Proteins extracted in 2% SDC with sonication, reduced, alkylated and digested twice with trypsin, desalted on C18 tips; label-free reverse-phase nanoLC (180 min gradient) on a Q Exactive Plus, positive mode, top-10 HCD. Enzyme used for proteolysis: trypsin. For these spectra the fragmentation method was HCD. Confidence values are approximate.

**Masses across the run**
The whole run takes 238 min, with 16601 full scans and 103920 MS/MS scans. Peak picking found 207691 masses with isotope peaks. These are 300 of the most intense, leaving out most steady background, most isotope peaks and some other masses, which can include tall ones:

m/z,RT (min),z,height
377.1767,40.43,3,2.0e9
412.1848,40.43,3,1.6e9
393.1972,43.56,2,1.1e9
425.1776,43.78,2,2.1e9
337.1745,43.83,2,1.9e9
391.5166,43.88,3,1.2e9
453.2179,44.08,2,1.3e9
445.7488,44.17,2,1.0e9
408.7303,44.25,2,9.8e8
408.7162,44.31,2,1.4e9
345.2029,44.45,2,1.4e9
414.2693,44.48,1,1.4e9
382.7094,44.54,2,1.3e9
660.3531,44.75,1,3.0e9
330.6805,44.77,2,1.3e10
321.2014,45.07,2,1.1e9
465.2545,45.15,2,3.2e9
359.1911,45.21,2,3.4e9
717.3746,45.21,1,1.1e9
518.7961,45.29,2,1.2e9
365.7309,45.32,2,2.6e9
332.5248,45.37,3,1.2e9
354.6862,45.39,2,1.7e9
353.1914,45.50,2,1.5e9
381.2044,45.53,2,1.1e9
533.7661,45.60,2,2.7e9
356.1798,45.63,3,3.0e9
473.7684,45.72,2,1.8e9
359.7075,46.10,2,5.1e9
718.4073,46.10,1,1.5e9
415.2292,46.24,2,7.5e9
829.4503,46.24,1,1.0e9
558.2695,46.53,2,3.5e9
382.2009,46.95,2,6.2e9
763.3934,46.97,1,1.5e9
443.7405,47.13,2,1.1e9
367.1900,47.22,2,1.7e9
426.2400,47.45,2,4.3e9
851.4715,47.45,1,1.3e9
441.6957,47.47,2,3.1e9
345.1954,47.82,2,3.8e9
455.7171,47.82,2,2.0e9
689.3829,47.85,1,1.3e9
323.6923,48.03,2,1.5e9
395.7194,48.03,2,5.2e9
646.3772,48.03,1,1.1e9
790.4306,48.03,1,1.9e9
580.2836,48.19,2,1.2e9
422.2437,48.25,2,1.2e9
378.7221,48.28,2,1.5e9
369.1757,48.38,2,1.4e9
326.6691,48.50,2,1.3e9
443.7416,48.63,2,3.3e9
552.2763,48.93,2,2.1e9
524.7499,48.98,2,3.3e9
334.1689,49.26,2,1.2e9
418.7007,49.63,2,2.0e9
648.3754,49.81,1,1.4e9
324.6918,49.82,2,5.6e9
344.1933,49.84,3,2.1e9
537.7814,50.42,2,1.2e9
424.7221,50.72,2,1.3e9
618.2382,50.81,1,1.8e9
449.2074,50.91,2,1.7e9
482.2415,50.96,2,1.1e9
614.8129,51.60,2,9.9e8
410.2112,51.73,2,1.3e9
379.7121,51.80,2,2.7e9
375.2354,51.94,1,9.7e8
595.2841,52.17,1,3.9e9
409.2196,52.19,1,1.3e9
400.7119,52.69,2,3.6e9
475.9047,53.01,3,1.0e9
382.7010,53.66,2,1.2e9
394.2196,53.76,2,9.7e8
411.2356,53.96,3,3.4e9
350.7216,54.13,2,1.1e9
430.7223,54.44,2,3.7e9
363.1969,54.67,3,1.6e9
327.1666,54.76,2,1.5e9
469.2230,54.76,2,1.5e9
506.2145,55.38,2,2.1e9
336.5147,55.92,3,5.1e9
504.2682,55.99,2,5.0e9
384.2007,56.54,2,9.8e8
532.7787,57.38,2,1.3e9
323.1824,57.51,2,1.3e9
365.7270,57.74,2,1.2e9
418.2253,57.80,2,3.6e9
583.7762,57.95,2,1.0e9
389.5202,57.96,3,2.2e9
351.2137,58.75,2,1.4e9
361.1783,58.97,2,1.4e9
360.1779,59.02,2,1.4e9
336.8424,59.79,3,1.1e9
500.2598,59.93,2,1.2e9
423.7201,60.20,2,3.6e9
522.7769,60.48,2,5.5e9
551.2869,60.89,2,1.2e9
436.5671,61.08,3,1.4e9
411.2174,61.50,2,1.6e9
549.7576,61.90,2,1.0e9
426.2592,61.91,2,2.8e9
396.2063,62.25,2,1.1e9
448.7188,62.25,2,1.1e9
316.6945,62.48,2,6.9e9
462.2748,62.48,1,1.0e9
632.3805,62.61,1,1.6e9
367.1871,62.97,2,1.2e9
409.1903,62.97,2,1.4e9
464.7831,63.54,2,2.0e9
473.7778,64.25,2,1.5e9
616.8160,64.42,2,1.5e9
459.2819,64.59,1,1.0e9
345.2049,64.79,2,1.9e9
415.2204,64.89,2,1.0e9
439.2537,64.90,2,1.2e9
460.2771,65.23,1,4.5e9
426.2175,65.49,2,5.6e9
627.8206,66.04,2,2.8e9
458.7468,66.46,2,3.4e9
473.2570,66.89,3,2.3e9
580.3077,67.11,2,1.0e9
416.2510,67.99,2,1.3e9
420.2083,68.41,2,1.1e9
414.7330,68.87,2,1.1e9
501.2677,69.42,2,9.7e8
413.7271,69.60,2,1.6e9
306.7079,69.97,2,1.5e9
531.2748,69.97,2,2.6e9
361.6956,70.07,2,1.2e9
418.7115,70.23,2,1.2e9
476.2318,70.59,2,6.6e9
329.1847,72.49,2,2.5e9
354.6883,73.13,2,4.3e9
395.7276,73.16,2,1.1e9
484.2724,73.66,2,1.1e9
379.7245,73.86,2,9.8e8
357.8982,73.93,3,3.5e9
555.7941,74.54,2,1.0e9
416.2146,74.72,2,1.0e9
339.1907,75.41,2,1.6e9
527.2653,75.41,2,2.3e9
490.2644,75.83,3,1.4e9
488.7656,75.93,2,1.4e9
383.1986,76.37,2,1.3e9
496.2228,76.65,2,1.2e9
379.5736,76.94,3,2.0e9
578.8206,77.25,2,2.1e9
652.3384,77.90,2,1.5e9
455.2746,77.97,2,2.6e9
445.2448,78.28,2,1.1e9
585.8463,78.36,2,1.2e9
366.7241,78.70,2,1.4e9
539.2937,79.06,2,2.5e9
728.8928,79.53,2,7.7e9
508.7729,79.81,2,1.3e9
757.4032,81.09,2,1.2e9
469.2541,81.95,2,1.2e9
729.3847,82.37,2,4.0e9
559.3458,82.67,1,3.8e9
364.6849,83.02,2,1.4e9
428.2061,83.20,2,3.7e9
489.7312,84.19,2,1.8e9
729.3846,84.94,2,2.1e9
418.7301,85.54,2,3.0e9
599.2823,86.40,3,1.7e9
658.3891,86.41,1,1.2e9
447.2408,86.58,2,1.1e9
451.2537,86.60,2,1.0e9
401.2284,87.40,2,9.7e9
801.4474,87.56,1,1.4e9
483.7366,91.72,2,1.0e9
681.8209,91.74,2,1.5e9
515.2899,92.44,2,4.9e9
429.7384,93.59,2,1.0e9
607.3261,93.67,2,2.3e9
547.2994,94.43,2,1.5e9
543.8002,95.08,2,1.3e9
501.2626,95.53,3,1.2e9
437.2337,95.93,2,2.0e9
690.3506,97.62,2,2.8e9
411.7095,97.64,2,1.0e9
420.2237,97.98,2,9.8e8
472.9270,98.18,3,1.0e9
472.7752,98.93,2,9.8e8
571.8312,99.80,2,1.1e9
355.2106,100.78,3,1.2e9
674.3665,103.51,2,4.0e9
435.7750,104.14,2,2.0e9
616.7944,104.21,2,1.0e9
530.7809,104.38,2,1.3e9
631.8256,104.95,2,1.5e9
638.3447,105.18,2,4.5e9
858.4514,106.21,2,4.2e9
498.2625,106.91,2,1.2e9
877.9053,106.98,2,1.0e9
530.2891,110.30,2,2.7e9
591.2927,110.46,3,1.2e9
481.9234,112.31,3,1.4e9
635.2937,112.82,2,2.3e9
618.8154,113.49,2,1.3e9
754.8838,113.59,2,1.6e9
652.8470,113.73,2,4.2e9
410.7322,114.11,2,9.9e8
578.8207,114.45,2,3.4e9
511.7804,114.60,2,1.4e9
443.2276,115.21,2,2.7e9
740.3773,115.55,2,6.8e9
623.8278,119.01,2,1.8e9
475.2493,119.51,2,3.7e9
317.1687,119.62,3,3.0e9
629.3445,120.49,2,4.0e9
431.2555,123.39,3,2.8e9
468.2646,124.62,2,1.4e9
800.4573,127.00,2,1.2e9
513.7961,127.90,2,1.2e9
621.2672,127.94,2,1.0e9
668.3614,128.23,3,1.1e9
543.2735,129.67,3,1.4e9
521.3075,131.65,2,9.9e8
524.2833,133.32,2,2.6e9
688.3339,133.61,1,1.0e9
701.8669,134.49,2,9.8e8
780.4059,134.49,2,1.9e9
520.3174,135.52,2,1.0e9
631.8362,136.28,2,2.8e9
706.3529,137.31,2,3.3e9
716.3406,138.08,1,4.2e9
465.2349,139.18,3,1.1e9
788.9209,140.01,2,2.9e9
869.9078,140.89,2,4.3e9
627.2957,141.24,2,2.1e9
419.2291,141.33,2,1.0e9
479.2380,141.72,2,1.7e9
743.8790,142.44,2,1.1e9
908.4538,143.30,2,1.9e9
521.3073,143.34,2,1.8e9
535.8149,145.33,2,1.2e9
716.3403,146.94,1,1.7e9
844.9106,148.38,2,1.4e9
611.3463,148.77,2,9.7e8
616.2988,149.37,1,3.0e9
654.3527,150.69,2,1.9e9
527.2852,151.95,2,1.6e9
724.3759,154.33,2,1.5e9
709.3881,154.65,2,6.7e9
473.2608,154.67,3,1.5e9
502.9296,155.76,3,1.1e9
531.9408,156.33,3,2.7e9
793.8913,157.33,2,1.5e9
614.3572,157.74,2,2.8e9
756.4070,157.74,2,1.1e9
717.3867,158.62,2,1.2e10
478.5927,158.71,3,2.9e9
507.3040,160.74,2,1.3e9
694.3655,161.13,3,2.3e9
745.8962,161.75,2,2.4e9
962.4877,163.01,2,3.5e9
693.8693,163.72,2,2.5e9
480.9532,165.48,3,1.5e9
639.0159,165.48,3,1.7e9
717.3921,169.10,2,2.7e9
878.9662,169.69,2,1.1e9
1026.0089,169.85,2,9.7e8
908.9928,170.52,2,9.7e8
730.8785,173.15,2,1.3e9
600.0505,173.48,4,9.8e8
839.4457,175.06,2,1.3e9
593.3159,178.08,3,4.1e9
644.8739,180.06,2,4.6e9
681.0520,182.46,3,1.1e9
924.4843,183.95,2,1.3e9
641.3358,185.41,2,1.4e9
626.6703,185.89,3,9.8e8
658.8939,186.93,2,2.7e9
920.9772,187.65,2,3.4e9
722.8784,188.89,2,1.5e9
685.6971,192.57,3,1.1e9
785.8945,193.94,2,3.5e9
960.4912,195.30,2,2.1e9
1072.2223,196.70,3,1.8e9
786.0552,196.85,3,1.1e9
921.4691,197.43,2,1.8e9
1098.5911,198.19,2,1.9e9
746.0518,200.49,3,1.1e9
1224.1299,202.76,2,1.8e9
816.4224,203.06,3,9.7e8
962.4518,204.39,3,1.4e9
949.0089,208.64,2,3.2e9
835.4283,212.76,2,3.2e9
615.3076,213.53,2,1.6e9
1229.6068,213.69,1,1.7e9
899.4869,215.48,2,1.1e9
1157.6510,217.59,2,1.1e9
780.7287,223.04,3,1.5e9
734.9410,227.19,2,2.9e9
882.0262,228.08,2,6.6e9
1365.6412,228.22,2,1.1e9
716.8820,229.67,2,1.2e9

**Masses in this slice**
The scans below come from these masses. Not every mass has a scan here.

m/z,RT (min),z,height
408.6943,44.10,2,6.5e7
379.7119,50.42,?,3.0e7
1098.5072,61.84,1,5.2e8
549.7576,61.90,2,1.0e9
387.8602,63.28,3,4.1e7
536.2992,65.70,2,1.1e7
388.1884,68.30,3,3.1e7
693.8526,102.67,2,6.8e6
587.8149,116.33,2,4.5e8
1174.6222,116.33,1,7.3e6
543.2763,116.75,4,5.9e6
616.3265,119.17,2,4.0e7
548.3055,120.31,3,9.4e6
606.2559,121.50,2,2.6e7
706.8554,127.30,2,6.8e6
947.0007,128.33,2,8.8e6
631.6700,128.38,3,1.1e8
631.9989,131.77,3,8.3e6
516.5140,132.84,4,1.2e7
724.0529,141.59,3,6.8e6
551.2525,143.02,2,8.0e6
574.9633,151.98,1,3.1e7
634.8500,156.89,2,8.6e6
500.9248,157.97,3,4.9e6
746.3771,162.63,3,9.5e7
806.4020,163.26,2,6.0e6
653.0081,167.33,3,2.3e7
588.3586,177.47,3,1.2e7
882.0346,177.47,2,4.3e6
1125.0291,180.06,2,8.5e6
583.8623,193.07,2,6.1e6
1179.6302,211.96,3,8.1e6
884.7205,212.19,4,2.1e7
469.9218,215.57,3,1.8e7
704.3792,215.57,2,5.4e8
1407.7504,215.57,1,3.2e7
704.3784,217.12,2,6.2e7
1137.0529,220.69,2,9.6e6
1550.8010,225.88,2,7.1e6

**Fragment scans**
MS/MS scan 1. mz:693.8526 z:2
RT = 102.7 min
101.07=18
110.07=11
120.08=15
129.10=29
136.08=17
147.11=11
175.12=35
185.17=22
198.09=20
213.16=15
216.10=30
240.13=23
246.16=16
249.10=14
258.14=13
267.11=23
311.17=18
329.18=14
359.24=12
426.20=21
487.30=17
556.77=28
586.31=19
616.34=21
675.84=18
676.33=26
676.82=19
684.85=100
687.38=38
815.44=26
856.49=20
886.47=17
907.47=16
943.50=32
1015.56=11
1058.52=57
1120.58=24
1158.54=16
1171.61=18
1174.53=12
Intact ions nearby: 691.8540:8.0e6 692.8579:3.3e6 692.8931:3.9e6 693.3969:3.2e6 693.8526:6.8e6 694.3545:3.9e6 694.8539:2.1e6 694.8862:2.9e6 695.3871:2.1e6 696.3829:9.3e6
What each peak is:
175.12,y1 +R
246.16,y2 +A
359.24,y3 +L
487.30,y4 +Q
616.34,y5 +E
687.38,y6 +A
815.44,y7 +Q
886.47,y8 +A
943.50,y9 +G
1058.52,y10 +N[Deamidated]
1171.61,y11 +L
586.31,y11++
216.10,b2 +QS
329.18,b3 +L
198.09,b2-H2O
311.17,b3-H2O
426.20,b4-H2O
101.07,a1
684.85,precursor-H2O++
Shortlist:
#1 QSLN[Deamidated]GAQAEQLAR (near certain, 99%)

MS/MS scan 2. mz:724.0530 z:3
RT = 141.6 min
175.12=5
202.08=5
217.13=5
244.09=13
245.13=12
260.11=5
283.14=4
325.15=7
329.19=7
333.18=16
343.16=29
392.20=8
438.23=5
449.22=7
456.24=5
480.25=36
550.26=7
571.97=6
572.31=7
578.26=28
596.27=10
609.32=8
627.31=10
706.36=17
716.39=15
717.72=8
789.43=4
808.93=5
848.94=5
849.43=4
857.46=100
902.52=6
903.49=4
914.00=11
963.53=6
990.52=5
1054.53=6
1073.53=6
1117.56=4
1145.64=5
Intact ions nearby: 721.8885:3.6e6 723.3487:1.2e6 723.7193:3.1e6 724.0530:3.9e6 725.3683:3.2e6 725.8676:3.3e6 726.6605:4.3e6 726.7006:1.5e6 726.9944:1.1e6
What each peak is:
175.12,y1 +R
329.19,y3 +PG
716.39,y13++
808.93,y15++ +GQ
857.46,y16++ +P
914.00,y17++ +I
963.53,y18++ +V
244.09,b2 +QD
343.16,b3 +V
456.24,b4 +I
848.94,y16-NH3++
325.15,b3-H2O
438.23,b4-H2O
717.72,precursor-H2O+++
283.14,int(PGQ)
Shortlist:
#1 QDVIPGQPTQLSFTATRPGR via the M+1 peak (very likely, 90%)

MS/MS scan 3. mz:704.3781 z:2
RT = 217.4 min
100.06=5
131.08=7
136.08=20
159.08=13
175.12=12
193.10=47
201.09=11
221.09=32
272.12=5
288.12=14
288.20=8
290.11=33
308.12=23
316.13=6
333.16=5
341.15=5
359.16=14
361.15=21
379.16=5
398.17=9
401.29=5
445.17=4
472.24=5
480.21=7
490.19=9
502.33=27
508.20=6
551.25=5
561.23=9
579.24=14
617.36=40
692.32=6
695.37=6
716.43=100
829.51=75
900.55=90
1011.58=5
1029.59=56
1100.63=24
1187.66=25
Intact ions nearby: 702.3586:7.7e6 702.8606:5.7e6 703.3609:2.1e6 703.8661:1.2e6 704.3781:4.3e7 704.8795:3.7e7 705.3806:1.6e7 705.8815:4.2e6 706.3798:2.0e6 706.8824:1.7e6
What each peak is:
175.12,y1 +R
288.20,y2 +L
401.29,y3 +I
502.33,y4 +T
617.36,y5 +D
716.43,y6 +V
829.51,y7 +I
900.55,y8 +A
1029.59,y9 +E
1100.63,y10 +A
1187.66,y11 +S
221.09,b2 +GY
308.12,b3 +S
379.16,b4 +A
508.20,b5 +E
579.24,b6 +A
692.32,b7 +I
1011.58,y9-H2O
290.11,b3-H2O
361.15,b4-H2O
490.19,b5-H2O
561.23,b6-H2O
193.10,a2
480.21,a5
551.25,a6
695.37,precursor-H2O++
131.08,int(SA-CO)
159.08,int(SA)
201.09,int(AE)
272.12,int(AEA)
288.12,int(SAE)
359.16,int(SAEA)
136.08,imm. Y
Shortlist:
#1 GYSAEAIVDTILR (near certain, 99%)

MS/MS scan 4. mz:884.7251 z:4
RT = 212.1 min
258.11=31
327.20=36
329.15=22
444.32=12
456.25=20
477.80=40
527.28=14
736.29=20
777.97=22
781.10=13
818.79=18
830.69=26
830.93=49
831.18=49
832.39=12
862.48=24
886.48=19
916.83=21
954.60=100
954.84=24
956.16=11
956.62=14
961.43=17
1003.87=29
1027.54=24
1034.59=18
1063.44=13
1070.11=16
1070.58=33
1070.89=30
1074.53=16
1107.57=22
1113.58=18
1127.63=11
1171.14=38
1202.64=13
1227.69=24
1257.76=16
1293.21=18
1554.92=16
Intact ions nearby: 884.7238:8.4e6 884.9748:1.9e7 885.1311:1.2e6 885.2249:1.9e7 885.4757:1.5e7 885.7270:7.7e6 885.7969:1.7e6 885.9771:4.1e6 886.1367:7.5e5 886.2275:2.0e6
What each peak is:
444.32,y4
954.60,y9
477.80,y9++
1257.76,y12 +GFV
1554.92,y15 +PSL
777.97,y15++
1034.59,y20++
1070.11,y21++ +A
1127.63,y22++ +D
1171.14,y23++ +S
781.10,y23+++
1227.69,y24++ +L
818.79,y24+++
1293.21,y25++ +M
862.48,y25+++
916.83,y26+++ +Y
954.84,y27+++ +N
1003.87,y28+++ +F
1027.54,y29+++ +A
327.20,b3 +VVQ
456.25,b4 +E
527.28,b5 +A
258.11,int(QE)
329.15,int(QEA)
Shortlist:
#1 VVQEAFNYMLSDAAQDKAPSLGFVPLKGDILAK (very likely, 90%)

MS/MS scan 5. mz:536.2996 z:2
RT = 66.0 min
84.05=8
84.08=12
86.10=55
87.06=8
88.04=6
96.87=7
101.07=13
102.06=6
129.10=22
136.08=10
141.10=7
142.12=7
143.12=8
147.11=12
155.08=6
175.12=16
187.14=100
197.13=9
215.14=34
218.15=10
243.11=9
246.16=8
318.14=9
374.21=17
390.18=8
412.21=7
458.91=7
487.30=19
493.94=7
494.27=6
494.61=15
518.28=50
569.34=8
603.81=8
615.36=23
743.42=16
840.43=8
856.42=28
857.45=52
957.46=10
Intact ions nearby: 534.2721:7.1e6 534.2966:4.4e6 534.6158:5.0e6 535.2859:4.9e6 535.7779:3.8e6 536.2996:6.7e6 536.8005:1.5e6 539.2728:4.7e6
What each peak is:
175.12,y1 +R
246.16,y2 +A
374.21,y3 +Q
487.30,y4 +I
615.36,y5 +Q
743.42,y6 +Q
857.45,y7 +N
215.14,b2 +TL
840.43,y7-NH3
197.13,b2-H2O
187.14,a2
243.11,int(NQ)
84.05,imm. Q-NH3
86.10,imm. L/I
87.06,imm. N
101.07,imm. Q
Shortlist:
#1 TLNQQIQAR (near certain, 99%)

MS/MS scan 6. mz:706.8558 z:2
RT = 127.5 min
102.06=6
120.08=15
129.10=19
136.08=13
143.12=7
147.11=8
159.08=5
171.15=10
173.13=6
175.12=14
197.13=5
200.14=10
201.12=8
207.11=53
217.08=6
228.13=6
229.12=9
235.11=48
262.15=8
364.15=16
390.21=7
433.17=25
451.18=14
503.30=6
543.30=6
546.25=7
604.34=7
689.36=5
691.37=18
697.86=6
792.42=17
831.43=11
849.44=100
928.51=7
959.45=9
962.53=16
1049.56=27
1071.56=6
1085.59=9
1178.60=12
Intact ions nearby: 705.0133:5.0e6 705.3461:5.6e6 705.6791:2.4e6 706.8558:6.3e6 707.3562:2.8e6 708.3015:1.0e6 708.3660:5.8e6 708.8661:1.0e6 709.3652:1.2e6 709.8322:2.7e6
What each peak is:
175.12,y1 +R
262.15,y2 +S
390.21,y3 +Q
503.30,y4 +L
604.34,y5 +T
691.37,y6 +S
792.42,y7 +T
849.44,y8 +G
962.53,y9 +I
1049.56,y10 +S
1178.60,y11 +E
235.11,b2 +SF
364.15,b3 +E
451.18,b4 +S
831.43,y8-H2O
433.17,b4-H2O
546.25,b5-H2O
207.11,a2
159.08,int(GT)
173.13,int(SI-CO)
201.12,int(SI)
217.08,int(ES)
102.06,imm. E
120.08,imm. F
Shortlist:
#1 SFESIGTSTLQSR (near certain, 99%)

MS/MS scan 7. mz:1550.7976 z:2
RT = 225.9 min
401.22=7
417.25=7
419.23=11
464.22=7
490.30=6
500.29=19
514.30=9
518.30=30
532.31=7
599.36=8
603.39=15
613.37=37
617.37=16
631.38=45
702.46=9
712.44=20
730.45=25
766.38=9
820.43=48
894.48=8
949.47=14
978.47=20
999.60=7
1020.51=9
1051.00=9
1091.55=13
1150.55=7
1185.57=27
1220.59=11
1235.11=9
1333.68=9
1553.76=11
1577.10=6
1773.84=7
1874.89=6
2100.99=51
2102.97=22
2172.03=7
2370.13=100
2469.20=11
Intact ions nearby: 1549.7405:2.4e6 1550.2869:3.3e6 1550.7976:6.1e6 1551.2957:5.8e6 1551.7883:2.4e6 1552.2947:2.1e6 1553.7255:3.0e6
What each peak is:
820.43,y8
949.47,y9 +E
1020.51,y10 +A
1091.55,y11 +A
1220.59,y12 +E
1333.68,y13 +I
1553.76,y15 +GY
1773.84,y17 +GY
1874.89,y18 +T
2100.99,y20 +PE
1051.00,y20++
2172.03,y21 +A
2370.13,y23 +PT
1185.57,y23++
2469.20,y24 +V
1235.11,y24++
518.30,b5
631.38,b6 +I
730.45,b7 +V
999.60,b10 +PTA
500.29,b5-H2O
613.37,b6-H2O
712.44,b7-H2O
490.30,a5
603.39,a6
702.46,a7
417.25,int(FGIV)
419.23,int(TFGI)
Shortlist:
#1 LVTFGIVPTAPETGYGYIEAAEPFSGGSLR via the M+1 peak (very likely, 90%)

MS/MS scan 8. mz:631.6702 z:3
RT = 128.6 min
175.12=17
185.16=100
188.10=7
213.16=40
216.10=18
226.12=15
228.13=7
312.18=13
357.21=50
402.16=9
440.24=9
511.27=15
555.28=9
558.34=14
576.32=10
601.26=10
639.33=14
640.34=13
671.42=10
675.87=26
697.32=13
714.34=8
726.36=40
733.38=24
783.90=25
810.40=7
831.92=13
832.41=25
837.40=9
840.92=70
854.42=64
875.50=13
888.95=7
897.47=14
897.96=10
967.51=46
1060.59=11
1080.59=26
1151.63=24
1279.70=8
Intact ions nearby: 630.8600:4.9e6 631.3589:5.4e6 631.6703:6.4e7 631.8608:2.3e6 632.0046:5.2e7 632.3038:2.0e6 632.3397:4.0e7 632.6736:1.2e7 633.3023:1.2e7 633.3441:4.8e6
What each peak is:
175.12,y1 +R
312.18,y2 +H
440.24,y3 +Q
511.27,y4 +A
639.33,y5 +Q
726.36,y6 +S
854.42,y7 +Q
967.51,y8 +I
1080.59,y9 +L
1151.63,y10 +A
576.32,y10++
1279.70,y11 +Q
640.34,y11++
675.87,y12++ +A
733.38,y13++ +D
783.90,y14++ +T
840.92,y15++ +N
897.47,y16++ +L
213.16,b2 +VL
837.40,y7-NH3
831.92,y15-H2O++
832.41,y15-NH3++
888.95,y16-NH3++
185.16,a2
188.10,int(NT-CO)
216.10,int(NT)
228.13,int(LN)
402.16,int(NTDA)
Shortlist:
#1 VLNTDAQALIQSQAQHR (near certain, 99%)

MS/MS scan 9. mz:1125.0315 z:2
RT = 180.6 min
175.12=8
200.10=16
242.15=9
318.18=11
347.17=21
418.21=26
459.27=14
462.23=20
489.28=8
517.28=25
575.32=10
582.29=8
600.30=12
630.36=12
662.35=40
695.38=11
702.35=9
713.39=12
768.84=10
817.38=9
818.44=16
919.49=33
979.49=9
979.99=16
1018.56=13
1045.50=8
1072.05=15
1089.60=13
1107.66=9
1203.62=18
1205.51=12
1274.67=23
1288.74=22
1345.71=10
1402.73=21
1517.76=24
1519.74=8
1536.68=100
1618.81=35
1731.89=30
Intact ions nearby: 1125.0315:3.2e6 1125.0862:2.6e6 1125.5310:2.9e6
What each peak is:
175.12,y1 +R
459.27,y4 +GVQ
702.35,y6 +QD
817.38,y7 +D
1045.50,y9 +LD
1205.51,y10 +C[Carbamidomethyl]
1536.68,y13 +PSF
768.84,y13++
242.15,b3 +AIG
600.30,b7
713.39,b8 +L
582.29,b7-H2O
695.38,b8-H2O
Shortlist:
#1 AIGVGDSLPSFC[Carbamidomethyl]LDDQDGVQR (very likely, 90%)

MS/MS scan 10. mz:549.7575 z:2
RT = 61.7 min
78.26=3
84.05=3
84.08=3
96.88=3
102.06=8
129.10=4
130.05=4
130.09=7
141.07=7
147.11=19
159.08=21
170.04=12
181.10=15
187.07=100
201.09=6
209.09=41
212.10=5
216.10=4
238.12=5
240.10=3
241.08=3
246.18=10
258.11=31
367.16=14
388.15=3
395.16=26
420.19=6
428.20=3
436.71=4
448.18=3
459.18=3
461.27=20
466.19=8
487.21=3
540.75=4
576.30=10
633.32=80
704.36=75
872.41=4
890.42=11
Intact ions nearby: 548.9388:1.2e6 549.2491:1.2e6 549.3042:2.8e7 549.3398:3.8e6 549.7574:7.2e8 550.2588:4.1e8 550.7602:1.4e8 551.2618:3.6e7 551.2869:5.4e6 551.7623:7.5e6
What each peak is:
147.11,y1 +K
246.18,y2 +V
461.27,y4 +SQ
576.30,y5 +D
633.32,y6 +G
704.36,y7 +A
890.42,y9 +GE
209.09,b2 +[Gln->pyro-Glu]-QP
395.16,b4 +GE
466.19,b5 +A
129.10,y1-H2O
130.09,y1-NH3
872.41,y9-H2O
436.71,y9-H2O++
448.18,b5-H2O
84.05,a1
181.10,a2
238.12,a3
367.16,a4
540.75,precursor-H2O++
159.08,int(GE-CO)
187.07,int(GE)
201.09,int(EA)
216.10,int(SQ)
240.10,int(GEA-H2O)
258.11,int(GEA)
388.15,int(GDSQ)
84.08,imm. K-NH3
102.06,imm. E
Shortlist:
#1 [Gln->pyro-Glu]-QPGEAGDSQVK (near certain, 99%)

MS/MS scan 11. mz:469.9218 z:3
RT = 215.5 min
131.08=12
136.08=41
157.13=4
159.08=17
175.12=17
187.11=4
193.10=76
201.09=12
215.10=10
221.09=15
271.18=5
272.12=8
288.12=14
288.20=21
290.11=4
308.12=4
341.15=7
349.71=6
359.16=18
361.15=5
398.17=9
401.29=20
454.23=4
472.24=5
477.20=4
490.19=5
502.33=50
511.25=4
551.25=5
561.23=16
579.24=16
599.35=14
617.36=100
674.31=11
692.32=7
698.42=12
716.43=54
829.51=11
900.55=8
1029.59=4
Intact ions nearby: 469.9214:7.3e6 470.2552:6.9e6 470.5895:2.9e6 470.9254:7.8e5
The same neutral mass as scan 3, in a different charge state, but 2 min earlier. The peaks in common include that scan's y2, y3, y4, y5, y6, y7, y8 and y9.
What each peak is:
175.12,y1 +R
288.20,y2 +L
401.29,y3 +I
502.33,y4 +T
617.36,y5 +D
716.43,y6 +V
829.51,y7 +I
900.55,y8 +A
1029.59,y9 +E
221.09,b2 +GY
308.12,b3 +S
579.24,b6 +AEA
692.32,b7 +I
271.18,y2-NH3
599.35,y5-H2O
698.42,y6-H2O
349.71,y6-H2O++
290.11,b3-H2O
361.15,b4-H2O
490.19,b5-H2O
561.23,b6-H2O
674.31,b7-H2O
193.10,a2
551.25,a6
131.08,int(SA-CO)
159.08,int(SA)
187.11,int(VD-CO)
201.09,int(AE)
215.10,int(VD)
272.12,int(AEA)
288.12,int(SAE)
359.16,int(SAEA)
136.08,imm. Y
Shortlist:
#1 GYSAEAIVDTILR (near certain, 99%)

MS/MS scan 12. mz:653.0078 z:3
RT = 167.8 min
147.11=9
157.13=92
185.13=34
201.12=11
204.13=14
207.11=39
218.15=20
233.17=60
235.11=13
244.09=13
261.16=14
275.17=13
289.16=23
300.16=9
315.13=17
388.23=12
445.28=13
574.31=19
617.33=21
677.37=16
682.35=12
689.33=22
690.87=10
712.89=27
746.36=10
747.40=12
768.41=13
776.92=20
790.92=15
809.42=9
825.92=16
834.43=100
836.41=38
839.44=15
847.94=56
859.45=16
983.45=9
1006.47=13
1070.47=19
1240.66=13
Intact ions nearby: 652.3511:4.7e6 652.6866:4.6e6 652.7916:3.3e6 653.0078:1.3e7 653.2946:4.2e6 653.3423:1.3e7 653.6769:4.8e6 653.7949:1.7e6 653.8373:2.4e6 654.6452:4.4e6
What each peak is: no assignments
Shortlist: unidentified

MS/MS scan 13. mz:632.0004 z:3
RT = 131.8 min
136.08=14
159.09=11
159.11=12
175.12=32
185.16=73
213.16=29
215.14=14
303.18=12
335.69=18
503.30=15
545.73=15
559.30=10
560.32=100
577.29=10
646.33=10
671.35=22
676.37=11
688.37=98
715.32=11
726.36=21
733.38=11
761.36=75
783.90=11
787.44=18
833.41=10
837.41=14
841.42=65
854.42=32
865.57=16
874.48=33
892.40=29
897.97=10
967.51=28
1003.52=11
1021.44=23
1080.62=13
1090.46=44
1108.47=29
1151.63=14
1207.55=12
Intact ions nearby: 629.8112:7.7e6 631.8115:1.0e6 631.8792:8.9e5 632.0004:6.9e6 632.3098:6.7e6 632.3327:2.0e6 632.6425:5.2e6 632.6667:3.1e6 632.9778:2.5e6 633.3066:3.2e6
Relative to scan 8, the neutral mass is about 0.99 Da heavier. Recurring here: that scan's b2, y1, y6, y7, y8, y10, y13++ and y14++. Moved by the same mass, divided by the ion's charge: scan 8's y15++ to 841.42.
What each peak is:
175.12,y1 +R
726.36,y6
854.42,y7 +Q
967.51,y8 +I
1151.63,y10 +AL
733.38,y13++ +DAQ
783.90,y14++ +T
841.42,y15++ +N[Deamidated]
213.16,b2 +VL
185.16,a2
Shortlist:
#1 VLN[Deamidated]TDAQALIQSQAQHR (near certain, 98%)

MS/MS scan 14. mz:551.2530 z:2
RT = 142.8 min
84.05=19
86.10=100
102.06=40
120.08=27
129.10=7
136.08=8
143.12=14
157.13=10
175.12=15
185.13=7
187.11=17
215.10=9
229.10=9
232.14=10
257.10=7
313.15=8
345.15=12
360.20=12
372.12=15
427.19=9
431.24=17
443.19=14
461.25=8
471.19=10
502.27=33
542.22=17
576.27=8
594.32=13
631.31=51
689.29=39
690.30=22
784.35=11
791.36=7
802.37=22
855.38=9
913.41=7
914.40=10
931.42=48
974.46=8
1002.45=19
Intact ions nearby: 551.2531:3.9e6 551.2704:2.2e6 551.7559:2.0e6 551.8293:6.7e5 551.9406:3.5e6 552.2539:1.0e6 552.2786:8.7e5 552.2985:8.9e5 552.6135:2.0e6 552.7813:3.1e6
What each peak is:
175.12,y1 +R
360.20,y3 +AN
431.24,y4 +A
502.27,y5 +A
631.31,y6 +E
257.10,b2 +C[Pyro-carbamidomethyl]I
372.12,b3 +D
471.19,b4 +V
229.10,a2
443.19,a4
84.05,imm. E-H2O
86.10,imm. L/I
102.06,imm. E
Shortlist:
#1 C[Pyro-carbamidomethyl]IDVEAAANR (likely, 75%)
#2 something unlisted (long shot, 25%)

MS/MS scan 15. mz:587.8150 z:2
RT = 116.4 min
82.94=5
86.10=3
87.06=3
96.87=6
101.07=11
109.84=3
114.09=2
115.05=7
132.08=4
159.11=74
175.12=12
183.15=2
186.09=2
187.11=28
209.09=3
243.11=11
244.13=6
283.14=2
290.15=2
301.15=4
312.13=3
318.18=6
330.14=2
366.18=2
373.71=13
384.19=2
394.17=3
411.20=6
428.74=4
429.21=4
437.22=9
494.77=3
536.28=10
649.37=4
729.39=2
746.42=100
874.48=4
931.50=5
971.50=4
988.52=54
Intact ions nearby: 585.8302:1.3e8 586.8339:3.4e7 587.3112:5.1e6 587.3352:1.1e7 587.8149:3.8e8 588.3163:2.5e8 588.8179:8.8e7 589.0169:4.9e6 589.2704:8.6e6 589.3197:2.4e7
What each peak is:
175.12,y1 +R
290.15,y2 +D
437.22,y3 +F
536.28,y4 +V
649.37,y5 +I
746.42,y6 +P
373.71,y6++
874.48,y7 +Q
931.50,y8 +G
988.52,y9 +G
187.11,b2 +SV
244.13,b3 +G
301.15,b4 +G
429.21,b5 +Q
729.39,y6-NH3
428.74,y7-H2O++
971.50,y9-NH3
283.14,b4-H2O
411.20,b5-H2O
159.11,a2
87.06,int(GG-CO)
115.05,int(GG)
186.09,int(GQ)
243.11,int(GGQ)
86.10,imm. L/I
101.07,imm. Q
Shortlist:
#1 SVGGQPIVFDR (near certain, 99%)

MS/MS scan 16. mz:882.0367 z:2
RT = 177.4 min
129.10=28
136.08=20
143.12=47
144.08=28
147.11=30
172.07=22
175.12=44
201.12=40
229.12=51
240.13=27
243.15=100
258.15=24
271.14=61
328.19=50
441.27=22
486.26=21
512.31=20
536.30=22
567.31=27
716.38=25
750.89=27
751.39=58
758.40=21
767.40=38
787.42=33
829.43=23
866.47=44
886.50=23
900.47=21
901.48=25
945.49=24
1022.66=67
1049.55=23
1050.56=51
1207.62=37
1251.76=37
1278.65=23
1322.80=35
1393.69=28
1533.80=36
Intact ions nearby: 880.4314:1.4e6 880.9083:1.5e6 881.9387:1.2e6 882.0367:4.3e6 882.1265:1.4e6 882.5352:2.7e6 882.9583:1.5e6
What each peak is:
147.11,y1 +K
1022.66,y8
1251.76,y10 +TQ
1322.80,y11 +A
229.12,b2 +EV
328.19,b3 +V
441.27,b4 +L
512.31,b5 +A
129.10,y1-H2O
201.12,a2
Shortlist:
#1 EVVLATQPLRPLWIK (very likely, 90%)

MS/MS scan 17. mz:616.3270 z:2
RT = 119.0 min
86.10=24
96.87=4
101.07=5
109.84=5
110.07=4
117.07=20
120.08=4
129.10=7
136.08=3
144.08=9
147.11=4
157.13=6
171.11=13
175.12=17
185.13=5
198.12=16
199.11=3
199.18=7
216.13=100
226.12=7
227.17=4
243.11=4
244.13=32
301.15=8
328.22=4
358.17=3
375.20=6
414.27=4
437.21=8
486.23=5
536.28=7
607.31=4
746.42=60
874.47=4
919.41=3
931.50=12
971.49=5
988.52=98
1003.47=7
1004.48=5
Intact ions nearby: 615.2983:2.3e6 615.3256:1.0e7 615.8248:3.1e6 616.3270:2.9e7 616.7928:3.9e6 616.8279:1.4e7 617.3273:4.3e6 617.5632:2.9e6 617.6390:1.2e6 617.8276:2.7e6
Against scan 15, the neutral mass is about 57.02 Da heavier. Recurring here: scan 15's y1, y3, y4, y6, y7, y8 and y9. Shifted by that mass: scan 15's b2 to 244.13, b3 to 301.15, b4 to 358.17, b5 to 486.23.
What each peak is:
175.12,y1 +R
437.21,y3 +FD
536.28,y4 +V
746.42,y6 +PI
874.47,y7 +Q
931.50,y8 +G
988.52,y9 +G
244.13,b2 +[Carbamidomethyl]-SV
301.15,b3 +G
358.17,b4 +G
486.23,b5 +Q
971.49,y9-NH3
226.12,b2-H2O
117.07,a1
216.13,a2
607.31,precursor-H2O++
243.11,int(GGQ)
86.10,imm. L/I
101.07,imm. Q
120.08,imm. F
Shortlist:
#1 [Carbamidomethyl]-SVGGQPIVFDR (toss-up, 60%)
#2 something unlisted (toss-up, 40%)

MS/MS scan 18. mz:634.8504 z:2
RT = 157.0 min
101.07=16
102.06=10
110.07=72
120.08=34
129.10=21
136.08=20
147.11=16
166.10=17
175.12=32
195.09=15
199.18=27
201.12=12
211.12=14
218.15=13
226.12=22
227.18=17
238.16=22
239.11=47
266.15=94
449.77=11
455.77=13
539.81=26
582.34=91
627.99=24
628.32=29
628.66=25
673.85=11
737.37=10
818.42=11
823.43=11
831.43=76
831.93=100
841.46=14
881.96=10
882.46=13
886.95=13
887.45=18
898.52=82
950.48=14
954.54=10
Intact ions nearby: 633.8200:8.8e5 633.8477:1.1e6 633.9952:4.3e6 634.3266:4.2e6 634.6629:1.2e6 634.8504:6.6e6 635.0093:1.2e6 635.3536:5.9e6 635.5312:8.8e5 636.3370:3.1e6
What each peak is:
175.12,y1 +R
841.46,y7
954.54,y8 +L
831.43,b8
823.43,y7-H2O
101.07,imm. Q
120.08,imm. F
136.08,imm. Y
Shortlist:
#1 NAQLSAVFYVR via the M+1 peak (toss-up, 40%)
#2 something unlisted (toss-up, 60%)

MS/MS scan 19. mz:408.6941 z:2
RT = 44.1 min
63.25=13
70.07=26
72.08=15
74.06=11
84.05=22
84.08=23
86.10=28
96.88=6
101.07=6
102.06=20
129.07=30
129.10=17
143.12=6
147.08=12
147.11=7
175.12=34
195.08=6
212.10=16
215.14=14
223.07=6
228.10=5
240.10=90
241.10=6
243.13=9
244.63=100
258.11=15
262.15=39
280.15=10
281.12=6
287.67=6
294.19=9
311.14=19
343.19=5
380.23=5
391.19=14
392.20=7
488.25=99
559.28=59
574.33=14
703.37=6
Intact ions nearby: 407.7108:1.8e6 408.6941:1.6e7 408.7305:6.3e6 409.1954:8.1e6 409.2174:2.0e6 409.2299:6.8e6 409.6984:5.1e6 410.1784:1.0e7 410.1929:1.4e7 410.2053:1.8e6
What each peak is:
175.12,y1 +R
262.15,y2 +S
391.19,y3 +E
488.25,y4 +P
244.63,y4++
559.28,y5 +A
280.15,y5++
258.11,b2 +EQ
240.10,b2-H2O
311.14,b3-H2O
102.06,a1
70.07,imm. P
84.05,imm. E-H2O
101.07,imm. Q
Shortlist:
#1 EQAPESR (very likely, 90%)

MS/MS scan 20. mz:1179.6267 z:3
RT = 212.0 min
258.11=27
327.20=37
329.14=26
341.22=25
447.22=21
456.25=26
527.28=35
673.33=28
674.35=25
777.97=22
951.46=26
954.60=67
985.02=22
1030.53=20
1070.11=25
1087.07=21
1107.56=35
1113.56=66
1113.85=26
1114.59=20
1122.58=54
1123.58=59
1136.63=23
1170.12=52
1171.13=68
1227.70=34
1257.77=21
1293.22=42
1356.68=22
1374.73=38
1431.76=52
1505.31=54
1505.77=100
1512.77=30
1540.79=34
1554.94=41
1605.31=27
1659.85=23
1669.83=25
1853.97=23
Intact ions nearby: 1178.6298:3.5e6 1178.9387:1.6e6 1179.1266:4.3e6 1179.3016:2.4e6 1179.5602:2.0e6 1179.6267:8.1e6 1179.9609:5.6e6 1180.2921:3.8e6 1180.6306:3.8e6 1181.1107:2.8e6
What each peak is:
954.60,y9
1257.77,y12 +GFV
1554.94,y15 +PSL
777.97,y15++
1070.11,y21++
1171.13,y23++ +SD
1227.70,y24++ +L
1293.22,y25++ +M
1374.73,y26++ +Y
1431.76,y27++ +N
1505.31,y28++ +F
1540.79,y29++ +A
1605.31,y30++ +E
327.20,b3 +VVQ
456.25,b4 +E
527.28,b5 +A
674.35,b6 +F
951.46,b8 +NY
1659.85,b31++
258.11,int(QE)
329.14,int(QEA)
Shortlist:
#1 VVQEAFNYMLSDAAQDKAPSLGFVPLKGDILAK via the M+1 peak (very likely, 90%)

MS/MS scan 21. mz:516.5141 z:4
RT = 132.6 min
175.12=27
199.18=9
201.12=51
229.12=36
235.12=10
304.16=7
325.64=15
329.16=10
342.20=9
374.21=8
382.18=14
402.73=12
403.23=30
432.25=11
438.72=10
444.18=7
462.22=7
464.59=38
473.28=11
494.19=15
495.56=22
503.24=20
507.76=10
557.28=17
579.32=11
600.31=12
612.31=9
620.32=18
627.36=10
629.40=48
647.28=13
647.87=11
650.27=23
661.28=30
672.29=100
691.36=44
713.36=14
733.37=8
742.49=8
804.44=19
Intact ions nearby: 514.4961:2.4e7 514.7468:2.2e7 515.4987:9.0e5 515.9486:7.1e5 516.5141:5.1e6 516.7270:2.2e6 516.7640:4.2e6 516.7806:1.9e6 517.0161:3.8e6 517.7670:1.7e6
What each peak is:
175.12,y1 +R
304.16,y2 +E
403.23,y3 +V
629.40,y5 +LL
742.49,y6 +L
579.32,y9++ +YDH
464.59,y11+++ +PH
612.31,y15+++
229.12,b2 +DL
672.29,b6
661.28,b11++
201.12,a2
235.12,int(PH)
329.16,int(DGR)
444.18,int(DGRD)
650.27,int(PHYDH)
Shortlist:
#1 DLDGRDPHYDHLLLVER (near certain, 99%)
Looks chimeric with: DLLAM[Oxidation]VQAR (2+, m/z 516.78): b3 342.20, y3 374.21, y4 473.28, y5 620.32, y6 691.36, y7 804.44

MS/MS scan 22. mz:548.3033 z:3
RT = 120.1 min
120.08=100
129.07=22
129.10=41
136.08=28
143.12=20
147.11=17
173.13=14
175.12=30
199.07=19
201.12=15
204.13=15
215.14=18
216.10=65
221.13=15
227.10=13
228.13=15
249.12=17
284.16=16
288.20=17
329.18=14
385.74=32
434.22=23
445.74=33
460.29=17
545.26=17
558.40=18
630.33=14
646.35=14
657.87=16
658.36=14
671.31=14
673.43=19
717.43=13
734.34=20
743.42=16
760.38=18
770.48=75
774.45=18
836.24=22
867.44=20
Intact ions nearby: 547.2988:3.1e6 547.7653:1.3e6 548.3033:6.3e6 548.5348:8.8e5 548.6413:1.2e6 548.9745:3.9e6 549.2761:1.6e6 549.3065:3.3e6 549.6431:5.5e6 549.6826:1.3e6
What each peak is:
147.11,y1 +K
558.40,y5
673.43,y6 +N[Deamidated]
770.48,y7 +P
385.74,y7++
657.87,y12++
216.10,b2 +TN
329.18,b3 +I
545.26,b5 +TD
129.10,y1-H2O
199.07,b2-NH3
Shortlist:
#1 TNITDVQTPN[Deamidated]GLLKK (near certain, 98%)

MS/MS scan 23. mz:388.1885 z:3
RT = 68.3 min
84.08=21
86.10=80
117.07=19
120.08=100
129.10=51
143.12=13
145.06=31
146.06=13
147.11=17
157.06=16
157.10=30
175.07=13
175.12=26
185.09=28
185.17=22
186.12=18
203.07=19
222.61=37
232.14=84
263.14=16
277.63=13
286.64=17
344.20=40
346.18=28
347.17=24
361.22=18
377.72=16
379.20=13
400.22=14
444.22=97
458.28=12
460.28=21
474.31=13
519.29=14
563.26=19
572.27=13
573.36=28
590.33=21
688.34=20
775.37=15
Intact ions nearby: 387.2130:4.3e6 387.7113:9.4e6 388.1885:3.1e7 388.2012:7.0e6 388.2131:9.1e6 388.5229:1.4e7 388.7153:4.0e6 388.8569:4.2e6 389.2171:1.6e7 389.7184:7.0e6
What each peak is:
175.12,y1 +R
232.14,y2 +G
347.17,y3 +D
444.22,y4 +P
222.61,y4++
688.34,y6 +PF
775.37,y7 +S
145.06,b2 +SG
572.27,b6
286.64,b6++
277.63,b6-H2O++
117.07,a2
157.10,int(SP-CO)
185.09,int(SP)
84.08,imm. K-NH3
120.08,imm. F
Shortlist:
#1 SGN[Deamidated]KSPFPDGR (near certain, 98%)

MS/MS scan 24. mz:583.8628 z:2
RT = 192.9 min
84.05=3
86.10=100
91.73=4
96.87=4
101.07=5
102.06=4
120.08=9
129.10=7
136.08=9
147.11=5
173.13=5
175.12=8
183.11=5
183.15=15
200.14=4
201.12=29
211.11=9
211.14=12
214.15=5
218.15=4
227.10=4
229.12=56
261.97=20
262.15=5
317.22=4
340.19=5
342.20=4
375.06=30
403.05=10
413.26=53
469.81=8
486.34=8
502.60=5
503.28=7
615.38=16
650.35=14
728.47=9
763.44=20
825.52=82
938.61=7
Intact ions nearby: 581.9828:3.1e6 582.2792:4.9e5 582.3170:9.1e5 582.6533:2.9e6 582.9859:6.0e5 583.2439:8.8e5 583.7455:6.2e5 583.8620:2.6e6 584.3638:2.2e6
What each peak is:
175.12,y1 +R
486.34,y4 +VVL
615.38,y5 +E
728.47,y6 +L
825.52,y7 +P
413.26,y7++
938.61,y8 +I
469.81,y8++
229.12,b2 +EV
342.20,b3 +I
211.11,b2-H2O
102.06,a1
201.12,a2
183.15,int(IP-CO)
211.14,int(IP)
340.19,int(PLE)
84.05,imm. E-H2O
86.10,imm. L/I
Shortlist:
#1 EVIPLEVVLR (near certain, 99%)

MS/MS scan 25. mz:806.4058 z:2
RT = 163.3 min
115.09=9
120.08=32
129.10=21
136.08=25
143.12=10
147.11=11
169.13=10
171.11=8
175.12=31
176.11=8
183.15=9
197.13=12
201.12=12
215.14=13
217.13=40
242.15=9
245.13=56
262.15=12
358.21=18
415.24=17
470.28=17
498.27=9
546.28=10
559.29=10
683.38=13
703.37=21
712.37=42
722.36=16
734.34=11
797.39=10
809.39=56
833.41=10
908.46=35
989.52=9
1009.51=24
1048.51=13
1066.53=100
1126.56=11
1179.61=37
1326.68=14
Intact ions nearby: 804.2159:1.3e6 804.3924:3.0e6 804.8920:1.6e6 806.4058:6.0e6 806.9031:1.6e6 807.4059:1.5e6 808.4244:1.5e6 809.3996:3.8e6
What each peak is:
175.12,y1 +R
559.29,y5
722.36,y6 +Y
809.39,y7 +S
908.46,y8 +V
1009.51,y9 +T
1066.53,y10 +G
1179.61,y11 +L
1326.68,y12 +F
712.37,y13++ +P
546.28,b5
1048.51,y10-H2O
703.37,y13-H2O++
143.12,int(LG-CO)
171.11,int(LG)
201.12,int(TV)
217.13,int(PF-CO)
245.13,int(PF)
358.21,int(PFL)
415.24,int(PFLG)
120.08,imm. F
136.08,imm. Y
Shortlist:
#1 GMPFLGTVSYNAQAR (near certain, 99%)

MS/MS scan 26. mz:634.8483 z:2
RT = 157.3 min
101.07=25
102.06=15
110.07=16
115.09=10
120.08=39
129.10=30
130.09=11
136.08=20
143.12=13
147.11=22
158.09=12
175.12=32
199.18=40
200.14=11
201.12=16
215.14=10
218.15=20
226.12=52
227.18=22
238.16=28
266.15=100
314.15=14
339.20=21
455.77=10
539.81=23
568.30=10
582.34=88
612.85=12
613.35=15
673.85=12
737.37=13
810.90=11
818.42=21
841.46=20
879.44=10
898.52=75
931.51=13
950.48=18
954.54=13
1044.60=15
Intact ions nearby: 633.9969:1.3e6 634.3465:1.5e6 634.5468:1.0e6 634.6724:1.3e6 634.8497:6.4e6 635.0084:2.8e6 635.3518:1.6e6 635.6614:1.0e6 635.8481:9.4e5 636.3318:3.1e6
What each peak is:
175.12,y1 +R
841.46,y7
954.54,y8 +L
314.15,b3 +NAQ
158.09,a2
101.07,imm. Q
120.08,imm. F
136.08,imm. Y
Shortlist:
#1 NAQLSAVFYVR via the M+1 peak (toss-up, 50%)
#2 something unlisted (toss-up, 50%)

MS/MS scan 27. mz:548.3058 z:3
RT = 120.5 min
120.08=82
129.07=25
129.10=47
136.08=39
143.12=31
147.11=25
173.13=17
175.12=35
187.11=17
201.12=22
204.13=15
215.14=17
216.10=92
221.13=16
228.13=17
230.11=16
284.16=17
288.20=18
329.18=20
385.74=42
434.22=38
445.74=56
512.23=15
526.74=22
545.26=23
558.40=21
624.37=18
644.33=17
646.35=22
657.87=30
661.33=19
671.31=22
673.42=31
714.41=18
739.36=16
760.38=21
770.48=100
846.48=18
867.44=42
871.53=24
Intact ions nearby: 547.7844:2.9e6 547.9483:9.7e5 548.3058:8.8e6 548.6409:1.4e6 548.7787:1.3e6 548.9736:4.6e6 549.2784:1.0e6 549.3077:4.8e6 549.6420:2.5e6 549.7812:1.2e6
Same precursor as scan 22 and at about the same time. Recurring here: that scan's b3, b5, y1, y5, y6, y7, y7++ and y12++.
What each peak is:
147.11,y1 +K
558.40,y5
673.42,y6 +N[Deamidated]
770.48,y7 +P
385.74,y7++
871.53,y8 +T
657.87,y12++
714.41,y13++ +I
216.10,b2 +TN
329.18,b3 +I
545.26,b5 +TD
644.33,b6 +V
129.10,y1-H2O
624.37,int(PN[Deamidated]GLLK)
Shortlist:
#1 TNITDVQTPN[Deamidated]GLLKK (near certain, 98%)

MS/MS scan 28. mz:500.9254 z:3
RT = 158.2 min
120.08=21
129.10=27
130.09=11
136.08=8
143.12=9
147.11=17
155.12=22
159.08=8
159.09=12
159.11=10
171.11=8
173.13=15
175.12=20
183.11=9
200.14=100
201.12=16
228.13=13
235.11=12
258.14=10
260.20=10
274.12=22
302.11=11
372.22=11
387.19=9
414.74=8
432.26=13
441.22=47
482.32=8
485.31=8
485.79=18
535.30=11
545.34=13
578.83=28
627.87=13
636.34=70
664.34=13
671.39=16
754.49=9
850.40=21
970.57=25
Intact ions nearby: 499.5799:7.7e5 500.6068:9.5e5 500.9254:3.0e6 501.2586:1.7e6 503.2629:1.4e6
What each peak is:
175.12,y1 +R
535.30,y4 +FNV
664.34,y5 +E
850.40,y7 +GE
441.22,b4
120.08,imm. F
Shortlist:
#1 HGVFPLGEEFNVR (very likely, 90%)

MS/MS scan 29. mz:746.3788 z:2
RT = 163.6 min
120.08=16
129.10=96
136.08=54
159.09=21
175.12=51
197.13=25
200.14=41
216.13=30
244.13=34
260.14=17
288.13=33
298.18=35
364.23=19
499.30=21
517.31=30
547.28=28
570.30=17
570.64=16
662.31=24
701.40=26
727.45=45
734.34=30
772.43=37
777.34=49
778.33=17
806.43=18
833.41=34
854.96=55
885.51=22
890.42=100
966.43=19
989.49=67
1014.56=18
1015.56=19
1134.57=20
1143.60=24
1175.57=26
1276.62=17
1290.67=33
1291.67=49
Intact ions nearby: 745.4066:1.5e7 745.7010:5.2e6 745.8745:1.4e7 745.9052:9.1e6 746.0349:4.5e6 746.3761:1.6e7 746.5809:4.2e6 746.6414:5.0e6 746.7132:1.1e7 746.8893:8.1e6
What each peak is:
175.12,y1 +R
547.28,y5
662.31,y6 +D
777.34,y7 +D
890.42,y8 +I
989.49,y9 +V
1175.57,y10 +W
1276.62,y11 +T
197.13,b2-H2O
298.18,b3-H2O
159.09,imm. W
Shortlist:
#1 LTTWVIDDGSLDR via the M+1 peak (near certain, 99%)

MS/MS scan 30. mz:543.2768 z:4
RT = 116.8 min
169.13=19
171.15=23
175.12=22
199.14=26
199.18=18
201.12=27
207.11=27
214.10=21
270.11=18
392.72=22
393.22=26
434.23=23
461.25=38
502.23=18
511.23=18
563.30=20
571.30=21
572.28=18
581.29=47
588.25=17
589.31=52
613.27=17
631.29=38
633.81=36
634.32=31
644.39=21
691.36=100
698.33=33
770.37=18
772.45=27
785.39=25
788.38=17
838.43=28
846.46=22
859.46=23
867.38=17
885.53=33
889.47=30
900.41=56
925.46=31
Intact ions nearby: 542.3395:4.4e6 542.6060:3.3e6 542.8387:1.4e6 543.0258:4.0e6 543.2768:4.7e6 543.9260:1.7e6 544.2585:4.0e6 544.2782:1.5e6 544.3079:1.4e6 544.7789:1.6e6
What each peak is:
175.12,y1 +R
461.25,y4 +TAN
589.31,y5 +Q
633.81,b11++
698.33,b12++ +E
572.28,y5-NH3
Shortlist:
#1 YELHHGVTITDEAIQTANR via the M+2 peak (very likely, 90%)

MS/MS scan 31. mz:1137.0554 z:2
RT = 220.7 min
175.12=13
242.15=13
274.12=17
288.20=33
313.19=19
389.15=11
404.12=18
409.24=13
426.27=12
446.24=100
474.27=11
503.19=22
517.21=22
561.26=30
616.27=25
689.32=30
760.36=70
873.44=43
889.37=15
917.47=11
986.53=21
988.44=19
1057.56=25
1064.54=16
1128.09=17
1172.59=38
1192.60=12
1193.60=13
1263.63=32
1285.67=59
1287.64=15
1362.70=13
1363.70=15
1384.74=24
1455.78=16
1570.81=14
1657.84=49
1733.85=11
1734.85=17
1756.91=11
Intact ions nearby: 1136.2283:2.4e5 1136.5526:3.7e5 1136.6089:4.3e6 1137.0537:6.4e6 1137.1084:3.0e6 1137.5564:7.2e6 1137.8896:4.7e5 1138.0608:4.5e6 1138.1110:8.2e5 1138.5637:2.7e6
What each peak is:
175.12,y1 +R
446.24,y4 +PSS
561.26,y5 +D
689.32,y6 +Q
760.36,y7 +A
873.44,y8 +L
986.53,y9 +L
1057.56,y10 +A
1172.59,y11 +D
1285.67,y12 +L
1384.74,y13 +V
1455.78,y14 +A
1570.81,y15 +D
1657.84,y16 +S
1756.91,y17 +V
274.12,b2 +IC[Carbamidomethyl]
389.15,b3 +D
517.21,b4 +Q
616.27,b5 +V
889.37,b8 +SDA
988.44,b9 +V
404.12,int(C[Carbamidomethyl]DQ)
503.19,int(C[Carbamidomethyl]DQV)
Shortlist:
#1 IC[Carbamidomethyl]DQVSDAVLDALLAQDPSSR (near certain, 99%)
Looks chimeric with: QLALLDQQVAQFNTEVADLR (2+, m/z 1136.61): b2 242.15, y2 288.20, b3 313.19, b4 426.27, y4 474.27, y8 917.47, y9 1064.54, y10 1192.60, y11 1263.63, y12 1362.70, y15 1733.85

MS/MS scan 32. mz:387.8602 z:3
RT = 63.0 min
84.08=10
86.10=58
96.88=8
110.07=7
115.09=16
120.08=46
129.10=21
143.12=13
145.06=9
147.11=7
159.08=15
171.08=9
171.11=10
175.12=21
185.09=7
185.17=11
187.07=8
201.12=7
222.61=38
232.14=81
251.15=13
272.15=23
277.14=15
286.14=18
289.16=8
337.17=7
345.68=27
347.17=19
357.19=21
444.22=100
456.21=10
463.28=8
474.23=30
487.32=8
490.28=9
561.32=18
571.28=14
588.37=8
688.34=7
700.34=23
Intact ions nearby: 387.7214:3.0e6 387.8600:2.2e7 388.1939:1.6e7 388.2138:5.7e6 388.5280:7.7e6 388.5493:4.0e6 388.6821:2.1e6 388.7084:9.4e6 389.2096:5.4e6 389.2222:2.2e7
Compared with scan 23, the neutral mass is about 0.98 Da lighter. Shared peaks include that scan's b2, y1, y2, y3, y4, y4++ and y6. Shifted by that mass, divided by the ion's charge: scan 23's b6 to 571.28, b6++ to 286.14.
What each peak is:
175.12,y1 +R
232.14,y2 +G
347.17,y3 +D
444.22,y4 +P
222.61,y4++
688.34,y6 +PF
145.06,b2 +SG
474.23,b5 +NKS
571.28,b6 +P
286.14,b6++
277.14,b6-H2O++
700.34,b7-H2O
185.09,int(SP)
84.08,imm. K-NH3
120.08,imm. F
Shortlist:
#1 SGNKSPFPDGR (near certain, 99%)

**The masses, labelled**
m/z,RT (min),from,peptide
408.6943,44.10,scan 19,EQAPESR
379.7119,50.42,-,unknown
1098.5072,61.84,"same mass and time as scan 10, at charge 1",[Gln->pyro-Glu]-QPGEAGDSQVK
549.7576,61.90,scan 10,[Gln->pyro-Glu]-QPGEAGDSQVK
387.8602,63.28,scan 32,SGNKSPFPDGR
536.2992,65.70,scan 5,TLNQQIQAR
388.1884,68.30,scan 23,SGN[Deamidated]KSPFPDGR
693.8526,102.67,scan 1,QSLN[Deamidated]GAQAEQLAR
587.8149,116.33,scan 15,SVGGQPIVFDR
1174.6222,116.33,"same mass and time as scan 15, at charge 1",SVGGQPIVFDR
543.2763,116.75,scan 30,YELHHGVTITDEAIQTANR via the M+2 peak
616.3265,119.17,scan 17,[Carbamidomethyl]-SVGGQPIVFDR (uncertain)
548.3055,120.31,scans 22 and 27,TNITDVQTPN[Deamidated]GLLKK
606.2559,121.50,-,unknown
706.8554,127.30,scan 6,SFESIGTSTLQSR
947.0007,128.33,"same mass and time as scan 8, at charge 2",VLNTDAQALIQSQAQHR
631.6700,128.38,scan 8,VLNTDAQALIQSQAQHR
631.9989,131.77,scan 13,VLN[Deamidated]TDAQALIQSQAQHR
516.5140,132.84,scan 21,DLDGRDPHYDHLLLVER
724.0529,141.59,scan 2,QDVIPGQPTQLSFTATRPGR via the M+1 peak
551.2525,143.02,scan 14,C[Pyro-carbamidomethyl]IDVEAAANR (uncertain)
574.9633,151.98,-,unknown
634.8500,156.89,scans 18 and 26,NAQLSAVFYVR via the M+1 peak (only a guess)
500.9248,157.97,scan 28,HGVFPLGEEFNVR
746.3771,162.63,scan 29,LTTWVIDDGSLDR via the M+1 peak
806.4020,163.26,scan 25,GMPFLGTVSYNAQAR
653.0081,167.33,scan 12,unknown
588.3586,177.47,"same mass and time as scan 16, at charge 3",EVVLATQPLRPLWIK
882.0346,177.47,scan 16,EVVLATQPLRPLWIK
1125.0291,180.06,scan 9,AIGVGDSLPSFC[Carbamidomethyl]LDDQDGVQR
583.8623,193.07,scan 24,EVIPLEVVLR
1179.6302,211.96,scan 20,VVQEAFNYMLSDAAQDKAPSLGFVPLKGDILAK via the M+1 peak
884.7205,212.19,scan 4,VVQEAFNYMLSDAAQDKAPSLGFVPLKGDILAK
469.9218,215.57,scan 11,GYSAEAIVDTILR
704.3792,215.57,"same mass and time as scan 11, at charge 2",GYSAEAIVDTILR
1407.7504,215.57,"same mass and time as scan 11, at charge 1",GYSAEAIVDTILR
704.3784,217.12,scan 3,GYSAEAIVDTILR
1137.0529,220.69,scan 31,IC[Carbamidomethyl]DQVSDAVLDALLAQDPSSR
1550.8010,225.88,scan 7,LVTFGIVPTAPETGYGYIEAAEPFSGGSLR via the M+1 peak